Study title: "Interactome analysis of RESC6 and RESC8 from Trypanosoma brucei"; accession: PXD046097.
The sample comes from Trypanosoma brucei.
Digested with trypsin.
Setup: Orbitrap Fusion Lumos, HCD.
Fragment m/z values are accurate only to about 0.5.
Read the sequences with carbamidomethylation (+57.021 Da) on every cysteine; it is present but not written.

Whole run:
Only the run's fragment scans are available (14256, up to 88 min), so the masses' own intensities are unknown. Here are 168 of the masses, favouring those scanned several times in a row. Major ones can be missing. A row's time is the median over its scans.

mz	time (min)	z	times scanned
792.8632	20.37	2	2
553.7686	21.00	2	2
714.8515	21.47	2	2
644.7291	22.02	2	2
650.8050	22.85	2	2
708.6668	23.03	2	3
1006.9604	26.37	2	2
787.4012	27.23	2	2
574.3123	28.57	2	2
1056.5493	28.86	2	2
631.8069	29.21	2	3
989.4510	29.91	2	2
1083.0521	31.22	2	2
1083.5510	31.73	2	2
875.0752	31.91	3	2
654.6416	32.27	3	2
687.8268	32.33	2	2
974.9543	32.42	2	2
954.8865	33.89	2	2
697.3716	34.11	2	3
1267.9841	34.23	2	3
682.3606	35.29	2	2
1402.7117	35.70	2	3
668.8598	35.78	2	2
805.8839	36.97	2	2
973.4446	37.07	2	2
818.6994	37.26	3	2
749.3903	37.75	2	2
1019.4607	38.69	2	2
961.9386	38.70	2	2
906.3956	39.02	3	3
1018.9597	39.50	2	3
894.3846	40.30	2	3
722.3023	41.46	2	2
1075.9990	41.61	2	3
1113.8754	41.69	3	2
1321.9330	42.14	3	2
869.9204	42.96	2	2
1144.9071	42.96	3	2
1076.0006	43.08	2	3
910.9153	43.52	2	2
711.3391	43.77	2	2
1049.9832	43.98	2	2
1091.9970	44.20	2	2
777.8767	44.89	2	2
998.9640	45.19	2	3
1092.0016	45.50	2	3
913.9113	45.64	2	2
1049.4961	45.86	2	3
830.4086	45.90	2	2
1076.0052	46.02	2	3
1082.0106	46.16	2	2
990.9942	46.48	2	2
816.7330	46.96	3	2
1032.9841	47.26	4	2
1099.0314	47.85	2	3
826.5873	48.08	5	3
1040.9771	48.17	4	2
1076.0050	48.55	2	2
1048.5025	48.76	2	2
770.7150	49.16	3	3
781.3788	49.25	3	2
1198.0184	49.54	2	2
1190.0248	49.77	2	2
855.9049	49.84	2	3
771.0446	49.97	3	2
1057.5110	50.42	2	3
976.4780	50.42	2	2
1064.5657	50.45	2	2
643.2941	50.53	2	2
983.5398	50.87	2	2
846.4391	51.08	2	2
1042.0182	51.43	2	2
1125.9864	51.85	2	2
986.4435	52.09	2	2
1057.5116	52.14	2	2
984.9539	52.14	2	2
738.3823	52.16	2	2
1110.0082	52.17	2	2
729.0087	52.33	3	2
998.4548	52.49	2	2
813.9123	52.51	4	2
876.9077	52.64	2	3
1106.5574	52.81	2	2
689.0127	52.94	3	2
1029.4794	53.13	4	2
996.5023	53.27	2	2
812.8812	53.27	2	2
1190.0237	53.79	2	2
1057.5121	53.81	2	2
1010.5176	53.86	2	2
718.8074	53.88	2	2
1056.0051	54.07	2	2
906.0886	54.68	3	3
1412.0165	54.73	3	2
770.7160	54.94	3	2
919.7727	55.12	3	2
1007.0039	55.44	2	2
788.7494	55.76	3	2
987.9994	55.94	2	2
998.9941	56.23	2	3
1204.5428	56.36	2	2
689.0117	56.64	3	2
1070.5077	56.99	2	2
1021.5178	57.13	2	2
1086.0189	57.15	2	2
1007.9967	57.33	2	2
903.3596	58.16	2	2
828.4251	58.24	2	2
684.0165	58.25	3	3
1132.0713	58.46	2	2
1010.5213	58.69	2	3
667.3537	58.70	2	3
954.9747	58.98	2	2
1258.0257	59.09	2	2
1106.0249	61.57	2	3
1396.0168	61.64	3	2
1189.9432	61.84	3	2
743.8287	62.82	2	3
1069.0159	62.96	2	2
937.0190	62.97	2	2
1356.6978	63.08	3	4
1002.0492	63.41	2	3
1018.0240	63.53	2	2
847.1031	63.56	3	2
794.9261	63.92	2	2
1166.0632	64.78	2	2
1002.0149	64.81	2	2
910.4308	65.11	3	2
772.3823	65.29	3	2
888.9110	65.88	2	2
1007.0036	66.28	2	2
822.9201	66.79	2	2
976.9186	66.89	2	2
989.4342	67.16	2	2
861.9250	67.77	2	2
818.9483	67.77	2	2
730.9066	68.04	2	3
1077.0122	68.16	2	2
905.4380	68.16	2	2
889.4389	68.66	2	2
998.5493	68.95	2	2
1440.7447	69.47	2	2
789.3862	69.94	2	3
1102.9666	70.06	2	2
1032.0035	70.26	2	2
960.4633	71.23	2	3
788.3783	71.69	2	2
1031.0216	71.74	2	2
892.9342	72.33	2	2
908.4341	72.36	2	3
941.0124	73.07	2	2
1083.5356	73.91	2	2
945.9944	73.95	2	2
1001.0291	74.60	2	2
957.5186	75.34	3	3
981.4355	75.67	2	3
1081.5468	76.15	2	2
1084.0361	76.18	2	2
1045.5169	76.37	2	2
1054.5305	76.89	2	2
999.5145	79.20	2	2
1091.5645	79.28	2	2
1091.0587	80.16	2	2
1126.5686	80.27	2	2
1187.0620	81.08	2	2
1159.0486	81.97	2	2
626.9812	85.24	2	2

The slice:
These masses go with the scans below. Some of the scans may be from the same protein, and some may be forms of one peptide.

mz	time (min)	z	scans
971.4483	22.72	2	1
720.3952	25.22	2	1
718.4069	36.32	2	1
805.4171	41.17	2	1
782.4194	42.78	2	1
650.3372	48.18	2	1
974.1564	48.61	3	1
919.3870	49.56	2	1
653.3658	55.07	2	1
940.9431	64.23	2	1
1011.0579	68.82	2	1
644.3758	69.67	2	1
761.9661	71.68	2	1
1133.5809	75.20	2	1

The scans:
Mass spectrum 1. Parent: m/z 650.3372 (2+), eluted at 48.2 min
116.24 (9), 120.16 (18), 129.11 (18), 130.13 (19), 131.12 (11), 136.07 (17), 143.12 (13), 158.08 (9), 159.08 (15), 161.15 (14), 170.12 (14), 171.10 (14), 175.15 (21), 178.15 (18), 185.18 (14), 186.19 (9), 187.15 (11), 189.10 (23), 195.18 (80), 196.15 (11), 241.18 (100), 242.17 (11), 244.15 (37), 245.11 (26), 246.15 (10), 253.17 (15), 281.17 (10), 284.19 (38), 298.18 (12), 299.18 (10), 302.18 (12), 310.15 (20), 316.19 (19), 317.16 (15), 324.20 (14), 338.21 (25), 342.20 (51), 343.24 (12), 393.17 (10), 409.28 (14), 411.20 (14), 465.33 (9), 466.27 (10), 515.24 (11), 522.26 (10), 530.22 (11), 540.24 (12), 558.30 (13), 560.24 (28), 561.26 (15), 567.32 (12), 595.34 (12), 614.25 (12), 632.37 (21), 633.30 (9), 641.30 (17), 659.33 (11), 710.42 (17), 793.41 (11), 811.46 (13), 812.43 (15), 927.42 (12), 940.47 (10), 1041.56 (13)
Peptide candidates:
* TSGAGVSSVPNPAR | 50%
* another sequence or form | 50%
Source protein: Uncharacterized protein (Tb05.3C6.420, Q582C9), if the peptide is right
Assignments: 158.08 y1-NH3, 161.15 a2, 171.10 b2-H2O, 175.15 y1, 189.10 b2, 246.15 b3 or y2, 560.24 b7, 641.30 p-H2O++, 940.47 b11-NH3

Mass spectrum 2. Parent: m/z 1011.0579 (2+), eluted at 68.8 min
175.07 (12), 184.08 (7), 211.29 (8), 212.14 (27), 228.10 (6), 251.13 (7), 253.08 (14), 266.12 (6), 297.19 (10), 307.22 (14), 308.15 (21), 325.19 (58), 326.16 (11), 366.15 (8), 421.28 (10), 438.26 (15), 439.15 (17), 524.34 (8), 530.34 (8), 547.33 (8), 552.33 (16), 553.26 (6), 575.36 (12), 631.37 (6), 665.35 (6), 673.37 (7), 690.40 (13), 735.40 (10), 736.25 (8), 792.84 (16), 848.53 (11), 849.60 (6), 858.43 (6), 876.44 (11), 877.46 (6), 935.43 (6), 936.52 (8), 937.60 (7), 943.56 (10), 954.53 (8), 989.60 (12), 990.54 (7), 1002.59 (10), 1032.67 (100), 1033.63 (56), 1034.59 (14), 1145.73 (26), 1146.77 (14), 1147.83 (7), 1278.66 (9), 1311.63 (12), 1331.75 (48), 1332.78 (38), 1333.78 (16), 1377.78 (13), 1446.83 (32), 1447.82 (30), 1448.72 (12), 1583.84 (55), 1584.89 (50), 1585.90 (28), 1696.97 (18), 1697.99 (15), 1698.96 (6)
Peptide candidates:
* NPLIHDWLPSIGYQVLR | 99%
Source protein: 3-hydroxyacyl-CoA dehydrogenase C-terminal domain-containing protein (Tb10.70.3190, Q38BJ2)
Assignments: 175.07 y1, 184.08 a2, 212.14 b2, 297.19 a3, 307.22 b3-H2O, 308.15 b3-NH3, 325.19 b3, 421.28 b4-NH3, 438.26 b4, 547.33 a5, 575.36 b5, 673.37 b6-NH3, 690.40 b6, 735.40 y6, 848.53 y7, 849.60 y7 13C, 858.43 b7-H2O, 876.44 b7, 877.46 b7 13C, 935.43 y8, 954.53 y16++, 989.60 b8, 990.54 b8 13C, 1032.67 y9, 1033.63 y9 13C, 1145.73 y10, 1146.77 y10 13C, 1331.75 y11, 1332.78 y11 13C, 1446.83 y12, 1447.82 y12 13C, 1583.84 y13, 1584.89 y13 13C, 1696.97 y14, 1697.99 y14 13C

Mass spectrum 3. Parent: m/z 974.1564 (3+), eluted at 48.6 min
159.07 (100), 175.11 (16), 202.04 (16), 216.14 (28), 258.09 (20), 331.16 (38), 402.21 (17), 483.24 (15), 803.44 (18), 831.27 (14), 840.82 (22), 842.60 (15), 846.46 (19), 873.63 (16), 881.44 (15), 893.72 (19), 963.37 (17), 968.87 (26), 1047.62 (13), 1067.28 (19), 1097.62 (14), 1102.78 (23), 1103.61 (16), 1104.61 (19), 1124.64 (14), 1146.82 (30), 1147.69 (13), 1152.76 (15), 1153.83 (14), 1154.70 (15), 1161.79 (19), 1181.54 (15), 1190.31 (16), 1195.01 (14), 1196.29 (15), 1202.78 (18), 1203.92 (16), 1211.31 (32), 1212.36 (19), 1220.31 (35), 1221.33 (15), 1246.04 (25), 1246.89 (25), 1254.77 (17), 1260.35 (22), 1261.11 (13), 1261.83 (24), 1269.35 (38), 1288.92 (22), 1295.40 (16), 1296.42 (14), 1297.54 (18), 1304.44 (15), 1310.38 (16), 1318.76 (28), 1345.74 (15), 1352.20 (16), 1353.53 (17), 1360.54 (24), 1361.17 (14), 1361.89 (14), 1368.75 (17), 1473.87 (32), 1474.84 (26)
Peptide candidates:
* SQDVSTVAADGESTVPDHGPLRPTGLWK | 90%
Source protein: Uncharacterized protein (Tb11.01.6320, Q381W5)
Assignments: 159.07 imm W, 216.14 b2, 331.16 b3, 402.21 a4, 881.44 y16++, 1067.28 y20++, 1102.78 y21++, 1124.64 y10, 1202.78 y23++, 1246.04 y24++, 1261.83 y11, 1353.53 y26++, 1473.87 y13, 1474.84 y13 13C

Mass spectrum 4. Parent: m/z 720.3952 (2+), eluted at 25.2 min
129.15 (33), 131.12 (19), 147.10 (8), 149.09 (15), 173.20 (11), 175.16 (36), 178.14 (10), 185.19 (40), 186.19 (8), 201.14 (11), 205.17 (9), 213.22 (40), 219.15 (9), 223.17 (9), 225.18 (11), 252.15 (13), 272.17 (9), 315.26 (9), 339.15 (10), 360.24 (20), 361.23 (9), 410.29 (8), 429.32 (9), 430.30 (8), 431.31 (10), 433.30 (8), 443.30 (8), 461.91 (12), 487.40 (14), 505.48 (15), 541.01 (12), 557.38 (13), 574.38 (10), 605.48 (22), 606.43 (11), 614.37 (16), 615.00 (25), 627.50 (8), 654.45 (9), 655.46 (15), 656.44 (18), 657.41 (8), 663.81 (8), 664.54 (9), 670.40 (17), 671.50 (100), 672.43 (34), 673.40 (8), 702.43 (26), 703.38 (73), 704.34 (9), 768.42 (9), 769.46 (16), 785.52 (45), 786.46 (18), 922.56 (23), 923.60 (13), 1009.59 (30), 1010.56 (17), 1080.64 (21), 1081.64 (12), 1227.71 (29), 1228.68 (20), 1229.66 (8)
Peptide candidates:
* IVFASHNPSPSKR | 99%
Source protein: 3-hydroxyacyl-CoA dehydrogenase C-terminal domain-containing protein (Tb10.70.3190, Q38BJ2)
Assignments: 175.16 y1, 185.19 a2, 213.22 b2, 360.24 b3, 431.31 b4, 461.91 y8++, 487.40 y4, 505.48 y9++, 541.01 y10++, 557.38 y5-NH3, 574.38 y5, 614.37 y11++, 627.50 a6, 654.45 y6-NH3, 655.46 b6, 671.50 y6, 672.43 y6 13C, 769.46 b7, 785.52 y7, 786.46 y7 13C, 922.56 y8, 923.60 y8 13C, 1009.59 y9, 1010.56 y9 13C, 1080.64 y10, 1081.64 y10 13C, 1227.71 y11, 1228.68 y11 13C

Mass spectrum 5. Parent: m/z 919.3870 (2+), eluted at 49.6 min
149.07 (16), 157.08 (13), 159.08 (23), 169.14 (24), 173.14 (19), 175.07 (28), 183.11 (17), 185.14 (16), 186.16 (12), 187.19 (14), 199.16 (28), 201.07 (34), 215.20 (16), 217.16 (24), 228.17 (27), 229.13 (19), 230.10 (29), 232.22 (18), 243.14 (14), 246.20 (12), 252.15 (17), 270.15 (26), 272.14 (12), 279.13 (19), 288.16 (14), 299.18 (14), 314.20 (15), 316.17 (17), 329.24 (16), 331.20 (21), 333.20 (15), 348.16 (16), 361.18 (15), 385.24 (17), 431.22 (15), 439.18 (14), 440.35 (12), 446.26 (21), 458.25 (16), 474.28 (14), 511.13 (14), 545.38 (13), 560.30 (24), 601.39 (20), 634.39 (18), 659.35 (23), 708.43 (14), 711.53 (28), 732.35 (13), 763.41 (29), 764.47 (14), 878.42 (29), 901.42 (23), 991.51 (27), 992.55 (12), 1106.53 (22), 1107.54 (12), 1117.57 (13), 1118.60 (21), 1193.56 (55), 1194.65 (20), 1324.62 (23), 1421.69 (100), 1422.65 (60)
Peptide candidates:
* EASEPMSDLDECLEGR | 99%
Source protein: DUF2779 domain-containing protein (Tb11.02.4660, Q384Y7)
Assignments: 157.08 y1-H2O, 173.14 a2, 175.07 y1, 183.11 b2-H2O, 201.07 b2, 215.20 y2-NH3, 232.22 y2, 270.15 b3-H2O, 288.16 b3, 361.18 y3, 474.28 y4, 634.39 y5, 711.53 y12++, 732.35 b7, 763.41 y6, 764.47 y6 13C, 878.42 y7, 991.51 y8, 992.55 y8 13C, 1106.53 y9, 1107.54 y9 13C, 1193.56 y10, 1194.65 y10 13C, 1324.62 y11, 1421.69 y12, 1422.65 y12 13C

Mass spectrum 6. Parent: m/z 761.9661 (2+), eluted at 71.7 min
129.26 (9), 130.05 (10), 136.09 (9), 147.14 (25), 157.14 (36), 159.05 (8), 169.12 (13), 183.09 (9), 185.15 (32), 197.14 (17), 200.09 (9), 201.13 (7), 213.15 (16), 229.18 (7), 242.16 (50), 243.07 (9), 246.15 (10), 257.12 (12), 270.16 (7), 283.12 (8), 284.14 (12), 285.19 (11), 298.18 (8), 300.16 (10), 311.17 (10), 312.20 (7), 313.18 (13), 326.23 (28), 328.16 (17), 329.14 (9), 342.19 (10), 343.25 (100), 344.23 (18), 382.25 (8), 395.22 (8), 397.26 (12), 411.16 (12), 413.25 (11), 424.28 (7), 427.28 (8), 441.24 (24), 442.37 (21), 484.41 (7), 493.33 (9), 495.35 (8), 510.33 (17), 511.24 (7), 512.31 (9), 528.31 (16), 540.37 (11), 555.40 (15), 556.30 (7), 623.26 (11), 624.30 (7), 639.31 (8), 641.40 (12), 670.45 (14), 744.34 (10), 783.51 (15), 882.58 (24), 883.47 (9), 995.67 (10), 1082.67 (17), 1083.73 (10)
Peptide candidates:
* ALGAQSIVLDLVPVK | 99%
Source protein: Uncharacterized protein (Tb07.27M11.920, Q57WP3)
Assignments: 130.05 y1-NH3, 147.14 y1, 157.14 a2, 185.15 b2, 229.18 y2-NH3, 242.16 b3, 246.15 y2, 313.18 b4, 326.23 y3-NH3, 343.25 y3, 413.25 a5, 441.24 b5, 510.33 b6-H2O, 528.31 b6, 555.40 y5, 556.30 y5 13C, 623.26 b7-H2O, 641.40 b7, 670.45 y6, 783.51 y7, 882.58 y8, 883.47 y8 13C, 995.67 y9, 1082.67 y10, 1083.73 y10 13C

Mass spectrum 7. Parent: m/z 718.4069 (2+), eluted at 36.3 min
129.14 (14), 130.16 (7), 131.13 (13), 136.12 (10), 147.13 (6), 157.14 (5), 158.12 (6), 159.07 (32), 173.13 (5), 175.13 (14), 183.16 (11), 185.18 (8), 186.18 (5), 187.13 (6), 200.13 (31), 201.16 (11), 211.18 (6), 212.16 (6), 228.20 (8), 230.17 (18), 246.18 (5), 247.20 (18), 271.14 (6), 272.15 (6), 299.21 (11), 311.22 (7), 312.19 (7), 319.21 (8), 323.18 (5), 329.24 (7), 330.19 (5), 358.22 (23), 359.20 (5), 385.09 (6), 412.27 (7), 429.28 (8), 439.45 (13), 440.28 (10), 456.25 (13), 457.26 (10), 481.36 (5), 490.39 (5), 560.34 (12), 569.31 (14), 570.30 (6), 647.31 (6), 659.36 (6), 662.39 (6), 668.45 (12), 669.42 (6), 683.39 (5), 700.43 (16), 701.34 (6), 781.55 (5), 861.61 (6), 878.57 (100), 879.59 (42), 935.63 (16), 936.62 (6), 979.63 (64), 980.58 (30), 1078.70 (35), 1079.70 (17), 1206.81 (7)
Peptide candidates:
* SAAQVTPIVLHSGR | 99%
Source protein: Uncharacterized protein (Tb11.01.6320, Q381W5)
Assignments: 131.13 a2, 157.14 y1-H2O, 158.12 y1-NH3, 159.07 b2, 175.13 y1, 212.16 b3-H2O, 230.17 b3, 319.21 y3, 358.22 b4, 359.20 b4 13C, 429.28 a5, 456.25 y4, 457.26 b5, 481.36 y9-H2O++, 490.39 y9++, 569.31 y5, 570.30 y5 13C, 668.45 y6, 669.42 y6 13C, 781.55 y7, 861.61 y8-NH3, 878.57 y8, 879.59 y8 13C, 979.63 y9, 1078.70 y10, 1079.70 y10 13C, 1206.81 y11

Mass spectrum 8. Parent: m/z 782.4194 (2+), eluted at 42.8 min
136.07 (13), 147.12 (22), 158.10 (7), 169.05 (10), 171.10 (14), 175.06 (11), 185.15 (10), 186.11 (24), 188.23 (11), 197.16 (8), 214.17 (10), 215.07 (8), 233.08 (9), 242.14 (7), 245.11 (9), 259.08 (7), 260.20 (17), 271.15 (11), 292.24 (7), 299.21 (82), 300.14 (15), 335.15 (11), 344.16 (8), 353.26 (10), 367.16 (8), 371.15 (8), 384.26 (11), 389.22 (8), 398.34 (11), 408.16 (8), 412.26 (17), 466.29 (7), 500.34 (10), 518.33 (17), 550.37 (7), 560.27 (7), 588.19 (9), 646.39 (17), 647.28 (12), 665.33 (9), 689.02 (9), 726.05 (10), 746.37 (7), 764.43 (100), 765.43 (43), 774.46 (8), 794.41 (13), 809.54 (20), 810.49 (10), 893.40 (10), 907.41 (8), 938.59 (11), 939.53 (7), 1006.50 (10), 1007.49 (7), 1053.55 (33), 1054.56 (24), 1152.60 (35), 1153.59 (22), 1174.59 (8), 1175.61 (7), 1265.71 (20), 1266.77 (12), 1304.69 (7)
Peptide candidates:
* LGQLVDEYKEEIK | 99%
Source protein: DUF2779 domain-containing protein (Tb11.02.4660, Q384Y7)
Assignments: 136.07 imm Y, 147.12 y1, 171.10 b2, 242.14 y2-H2O, 260.20 y2, 271.15 a3, 299.21 b3, 371.15 y3-H2O, 384.26 a4, 389.22 y3, 412.26 b4, 500.34 y4-H2O, 518.33 y4, 646.39 y5, 726.05 y12++, 809.54 y6, 810.49 y6 13C, 938.59 y7, 939.53 y7 13C, 1053.55 y8, 1054.56 y8 13C, 1152.60 y9, 1153.59 y9 13C, 1175.61 b10, 1265.71 y10, 1266.77 y10 13C, 1304.69 b11

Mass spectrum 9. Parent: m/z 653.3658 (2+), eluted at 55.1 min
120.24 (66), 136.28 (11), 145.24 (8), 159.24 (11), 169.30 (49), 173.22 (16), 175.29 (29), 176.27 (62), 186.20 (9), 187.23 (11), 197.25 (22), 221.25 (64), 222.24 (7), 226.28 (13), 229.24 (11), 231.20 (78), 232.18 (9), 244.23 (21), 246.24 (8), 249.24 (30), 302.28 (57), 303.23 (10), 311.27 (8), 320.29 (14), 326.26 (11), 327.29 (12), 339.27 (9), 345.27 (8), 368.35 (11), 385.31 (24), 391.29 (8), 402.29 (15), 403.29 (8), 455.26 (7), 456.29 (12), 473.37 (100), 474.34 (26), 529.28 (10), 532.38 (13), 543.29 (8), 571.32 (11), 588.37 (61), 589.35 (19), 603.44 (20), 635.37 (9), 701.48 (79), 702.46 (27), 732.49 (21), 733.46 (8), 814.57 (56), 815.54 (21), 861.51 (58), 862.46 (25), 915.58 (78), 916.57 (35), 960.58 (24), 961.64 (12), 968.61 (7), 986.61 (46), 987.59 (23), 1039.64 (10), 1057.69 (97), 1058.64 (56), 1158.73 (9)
Peptide candidates:
* FTAATLLDAGVAR | 99%
Source protein: 3-hydroxyacyl-CoA dehydrogenase C-terminal domain-containing protein (Tb10.70.3190, Q38BJ2)
Assignments: 175.29 y1, 221.25 a2, 229.24 y2-NH3, 231.20 b2-H2O, 246.24 y2, 249.24 b2, 302.28 b3-H2O, 320.29 b3, 327.29 y3-H2O, 345.27 y3, 385.31 y4-NH3, 391.29 b4, 402.29 y4, 455.26 y5-H2O, 456.29 y5-NH3, 473.37 y5, 571.32 y6-NH3, 588.37 y6, 589.35 y6 13C, 701.48 y7, 702.46 y7 13C, 814.57 y8, 915.58 y9, 916.57 y9 13C, 968.61 y10-H2O, 986.61 y10, 987.59 y10 13C, 1039.64 y11-H2O, 1057.69 y11, 1058.64 y11 13C, 1158.73 y12

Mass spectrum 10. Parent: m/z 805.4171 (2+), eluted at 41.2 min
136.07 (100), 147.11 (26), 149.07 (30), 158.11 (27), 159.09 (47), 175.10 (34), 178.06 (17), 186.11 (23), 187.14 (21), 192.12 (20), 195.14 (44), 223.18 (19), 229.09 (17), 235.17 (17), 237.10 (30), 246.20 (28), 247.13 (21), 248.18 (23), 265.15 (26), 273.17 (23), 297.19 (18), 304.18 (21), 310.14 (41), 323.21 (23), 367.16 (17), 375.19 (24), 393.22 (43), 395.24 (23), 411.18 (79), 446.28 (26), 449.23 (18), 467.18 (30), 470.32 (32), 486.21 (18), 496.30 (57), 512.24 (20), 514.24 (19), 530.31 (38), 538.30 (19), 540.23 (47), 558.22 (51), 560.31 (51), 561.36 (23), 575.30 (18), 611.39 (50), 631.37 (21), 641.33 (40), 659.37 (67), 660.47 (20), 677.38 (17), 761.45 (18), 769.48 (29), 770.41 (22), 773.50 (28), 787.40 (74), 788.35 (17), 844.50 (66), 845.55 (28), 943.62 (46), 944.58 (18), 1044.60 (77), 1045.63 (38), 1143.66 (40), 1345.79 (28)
Peptide candidates:
* YTSDVTVAFRPPEK | 99%
Source protein: Uncharacterized protein (Tb11.01.6320, Q381W5)
Assignments: 147.11 y1, 237.10 a2, 265.15 b2, 449.23 b4-H2O, 467.18 b4, 470.32 y4, 538.30 a5, 773.50 y6, 844.50 y7, 845.55 y7 13C, 943.62 y8, 944.58 y8 13C, 1044.60 y9, 1045.63 y9 13C, 1143.66 y10, 1345.79 y12

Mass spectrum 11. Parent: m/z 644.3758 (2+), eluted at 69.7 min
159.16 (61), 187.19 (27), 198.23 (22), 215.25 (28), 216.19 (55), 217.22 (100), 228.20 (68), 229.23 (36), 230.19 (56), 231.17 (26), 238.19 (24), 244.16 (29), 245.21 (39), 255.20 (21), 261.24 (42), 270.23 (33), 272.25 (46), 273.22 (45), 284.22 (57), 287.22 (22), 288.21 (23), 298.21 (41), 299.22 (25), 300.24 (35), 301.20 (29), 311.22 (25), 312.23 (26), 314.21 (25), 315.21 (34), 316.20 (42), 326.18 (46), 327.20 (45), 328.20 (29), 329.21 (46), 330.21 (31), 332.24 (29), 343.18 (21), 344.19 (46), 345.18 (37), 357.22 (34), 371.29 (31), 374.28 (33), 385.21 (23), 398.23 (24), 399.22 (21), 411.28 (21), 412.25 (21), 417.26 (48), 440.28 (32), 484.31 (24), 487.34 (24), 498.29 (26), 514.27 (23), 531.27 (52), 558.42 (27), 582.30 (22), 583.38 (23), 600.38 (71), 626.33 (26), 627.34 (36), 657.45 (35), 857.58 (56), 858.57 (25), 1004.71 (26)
Peptide candidates:
* DAPFSIVAIINK | 99%
Source protein: Uncharacterized protein (Tb11.01.6320, Q381W5)
Assignments: 159.16 a2, 187.19 b2, 244.16 y2-NH3, 261.24 y2, 284.22 b3, 329.21 y6++, 374.28 y3, 487.34 y4, 558.42 y5, 657.45 y6, 857.58 y8, 858.57 y8 13C, 1004.71 y9

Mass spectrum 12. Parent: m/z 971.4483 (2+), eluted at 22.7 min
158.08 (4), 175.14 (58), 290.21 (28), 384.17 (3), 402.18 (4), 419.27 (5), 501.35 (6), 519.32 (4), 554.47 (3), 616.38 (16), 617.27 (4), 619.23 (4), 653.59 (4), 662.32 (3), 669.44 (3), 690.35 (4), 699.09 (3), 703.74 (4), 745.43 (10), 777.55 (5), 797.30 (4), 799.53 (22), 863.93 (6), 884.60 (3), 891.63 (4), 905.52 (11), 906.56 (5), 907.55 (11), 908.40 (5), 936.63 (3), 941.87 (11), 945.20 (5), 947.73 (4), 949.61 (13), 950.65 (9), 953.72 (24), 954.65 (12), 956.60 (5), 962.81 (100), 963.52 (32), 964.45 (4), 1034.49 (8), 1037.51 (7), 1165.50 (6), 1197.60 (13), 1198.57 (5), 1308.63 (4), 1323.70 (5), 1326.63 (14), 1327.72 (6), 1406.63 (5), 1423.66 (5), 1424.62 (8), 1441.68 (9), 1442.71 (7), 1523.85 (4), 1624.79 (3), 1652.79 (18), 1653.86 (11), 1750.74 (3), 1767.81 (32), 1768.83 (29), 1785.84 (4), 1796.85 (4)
Peptide candidates:
* KSERDEYEQSATVEDR | 99%
Source protein: Uncharacterized protein (Tb11.01.6320, Q381W5)
Assignments: 158.08 y1-NH3, 175.14 y1, 290.21 y2, 402.18 y3-NH3, 419.27 y3, 501.35 b4, 519.32 b8++, 616.38 b5, 617.27 b5 13C, 619.23 y5, 662.32 b11++, 690.35 y6, 745.43 b6, 777.55 y7, 799.53 y13++, 863.93 y14++, 905.52 y8, 906.56 y8 13C, 907.55 y15++, 962.81 p-H2O++, 1034.49 y9, 1037.51 b8, 1165.50 b9, 1197.60 y10, 1198.57 y10 13C, 1308.63 y11-H2O, 1323.70 b11, 1326.63 y11, 1327.72 y11 13C, 1406.63 b12-H2O, 1423.66 y12-H2O, 1441.68 y12, 1442.71 y12 13C, 1523.85 b13, 1624.79 a14, 1652.79 b14, 1653.86 b14 13C, 1750.74 b15-NH3, 1767.81 b15, 1768.83 b15 13C, 1796.85 y15-NH3

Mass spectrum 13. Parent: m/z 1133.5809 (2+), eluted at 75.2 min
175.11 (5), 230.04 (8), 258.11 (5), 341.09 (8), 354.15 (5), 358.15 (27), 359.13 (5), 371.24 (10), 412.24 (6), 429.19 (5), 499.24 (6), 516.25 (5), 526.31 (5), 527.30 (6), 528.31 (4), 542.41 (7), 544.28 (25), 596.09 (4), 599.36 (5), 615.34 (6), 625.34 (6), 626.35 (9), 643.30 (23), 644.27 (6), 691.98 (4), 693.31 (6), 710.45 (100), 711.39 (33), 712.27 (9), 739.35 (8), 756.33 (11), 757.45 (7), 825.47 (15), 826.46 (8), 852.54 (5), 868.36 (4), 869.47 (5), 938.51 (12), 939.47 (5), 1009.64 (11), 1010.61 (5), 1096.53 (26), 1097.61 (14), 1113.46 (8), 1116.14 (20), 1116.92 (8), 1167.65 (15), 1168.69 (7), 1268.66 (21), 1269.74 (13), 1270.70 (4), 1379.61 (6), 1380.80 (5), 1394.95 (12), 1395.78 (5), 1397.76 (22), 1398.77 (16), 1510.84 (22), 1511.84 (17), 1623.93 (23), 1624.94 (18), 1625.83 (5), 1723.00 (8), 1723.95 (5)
Peptide candidates:
* DNQWVILETASALDPAGNPVR | 99%
Source protein: DUF2779 domain-containing protein (Tb11.02.4660, Q384Y7)
Assignments: 175.11 y1, 230.04 b2, 341.09 b3-NH3, 354.15 y3-NH3, 358.15 b3, 359.13 b3 13C, 371.24 y3, 516.25 a4, 526.31 b4-H2O, 527.30 b4-NH3, 542.41 y5, 544.28 b4, 615.34 a5, 625.34 b5-H2O, 626.35 b5-NH3, 643.30 b5, 644.27 b5 13C, 693.31 y7-NH3, 710.45 y7, 711.39 y7 13C, 739.35 b6-NH3, 756.33 b6, 757.45 b6 13C, 825.47 y8, 826.46 y8 13C, 852.54 b7-NH3, 869.47 b7, 938.51 y9, 939.47 y9 13C, 1009.64 y10, 1010.61 y10 13C, 1096.53 y11, 1097.61 y11 13C, 1167.65 y12, 1168.69 y12 13C, 1268.66 y13, 1269.74 y13 13C, 1397.76 y14, 1398.77 y14 13C, 1510.84 y15, 1511.84 y15 13C, 1623.93 y16, 1624.94 y16 13C, 1723.00 y17, 1723.95 y17 13C

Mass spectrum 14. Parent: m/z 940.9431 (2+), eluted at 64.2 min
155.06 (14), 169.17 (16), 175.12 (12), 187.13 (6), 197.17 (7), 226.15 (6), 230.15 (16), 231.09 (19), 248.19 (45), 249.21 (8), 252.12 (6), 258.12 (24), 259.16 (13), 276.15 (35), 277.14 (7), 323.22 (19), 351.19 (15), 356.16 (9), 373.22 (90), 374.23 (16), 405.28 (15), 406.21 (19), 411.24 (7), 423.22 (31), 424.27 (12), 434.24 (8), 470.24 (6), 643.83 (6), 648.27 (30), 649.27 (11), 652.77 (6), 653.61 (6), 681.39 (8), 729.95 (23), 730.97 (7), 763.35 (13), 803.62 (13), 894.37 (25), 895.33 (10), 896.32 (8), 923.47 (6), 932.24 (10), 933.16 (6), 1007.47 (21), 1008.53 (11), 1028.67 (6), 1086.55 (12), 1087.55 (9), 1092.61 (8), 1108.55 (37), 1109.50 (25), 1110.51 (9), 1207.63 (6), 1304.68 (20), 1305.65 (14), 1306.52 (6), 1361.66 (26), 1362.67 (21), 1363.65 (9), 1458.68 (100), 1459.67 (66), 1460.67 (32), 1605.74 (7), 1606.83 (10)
Peptide candidates:
* QFFPGPVTLMDCDPTR | 98%
Source protein: DUF2779 domain-containing protein (Tb11.02.4660, Q384Y7)
Assignments: 175.12 y1, 248.19 a2, 258.12 b2-H2O, 276.15 y2 or b2, 356.16 y3-NH3, 373.22 y3, 374.23 y3 13C, 405.28 b3-H2O, 406.21 b3-NH3, 423.22 b3, 424.27 b3 13C, 470.24 y4-H2O, 643.83 y11-H2O++, 648.27 y5, 649.27 y5 13C, 652.77 y11++, 681.39 y12++, 729.95 y13++, 763.35 y6, 803.62 y14++, 894.37 y7, 895.33 y7 13C, 932.24 p-H2O++, 1007.47 y8, 1008.53 y8 13C, 1108.55 y9, 1109.50 y9 13C, 1207.63 y10, 1304.68 y11, 1305.65 y11 13C, 1361.66 y12, 1362.67 y12 13C, 1458.68 y13, 1459.67 y13 13C

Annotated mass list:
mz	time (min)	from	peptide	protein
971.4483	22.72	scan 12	KSERDEYEQSATVEDR	Uncharacterized protein (Q381W5)
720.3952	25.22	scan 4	IVFASHNPSPSKR	3-hydroxyacyl-CoA dehydrogenase C-terminal domain-containing protein (Q38BJ2)
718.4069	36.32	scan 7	SAAQVTPIVLHSGR	Uncharacterized protein (Q381W5)
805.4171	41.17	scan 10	YTSDVTVAFRPPEK	Uncharacterized protein (Q381W5)
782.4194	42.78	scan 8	LGQLVDEYKEEIK	DUF2779 domain-containing protein (Q384Y7)
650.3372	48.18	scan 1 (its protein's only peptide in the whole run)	TSGAGVSSVPNPAR (uncertain)	Tb05.3C6.420, if the peptide is right (rests on one peptide)
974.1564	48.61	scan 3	SQDVSTVAADGESTVPDHGPLRPTGLWK	Uncharacterized protein (Q381W5)
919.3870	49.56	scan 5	EASEPMSDLDECLEGR	DUF2779 domain-containing protein (Q384Y7)
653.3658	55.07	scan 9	FTAATLLDAGVAR	3-hydroxyacyl-CoA dehydrogenase C-terminal domain-containing protein (Q38BJ2)
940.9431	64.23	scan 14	QFFPGPVTLMDCDPTR	DUF2779 domain-containing protein (Q384Y7)
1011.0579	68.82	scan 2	NPLIHDWLPSIGYQVLR	3-hydroxyacyl-CoA dehydrogenase C-terminal domain-containing protein (Q38BJ2)
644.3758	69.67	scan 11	DAPFSIVAIINK	Uncharacterized protein (Q381W5)
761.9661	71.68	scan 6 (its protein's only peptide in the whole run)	ALGAQSIVLDLVPVK	Tb07.27M11.920 (rests on one peptide)
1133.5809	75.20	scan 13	DNQWVILETASALDPAGNPVR	DUF2779 domain-containing protein (Q384Y7)

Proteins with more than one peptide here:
- Scans 2, 4 and 9: 3 peptides of 3-hydroxyacyl-CoA dehydrogenase C-terminal domain-containing protein (Tb10.70.3190, Q38BJ2). These scans cover residues 252-264, 662-674 and 1020-1036 of its 1183 residues.
- Scans 3, 7, 10, 11 and 12: 5 peptides of Uncharacterized protein (Tb11.01.6320, Q381W5). These scans cover residues 57-70, 95-122, 280-293, 300-315 and 421-432 of its 547 residues.
- Scans 5, 8, 13 and 14: 4 peptides of DUF2779 domain-containing protein (Tb11.02.4660, Q384Y7). These scans cover residues 37-52, 225-245, 317-332 and 773-785 of its 967 residues.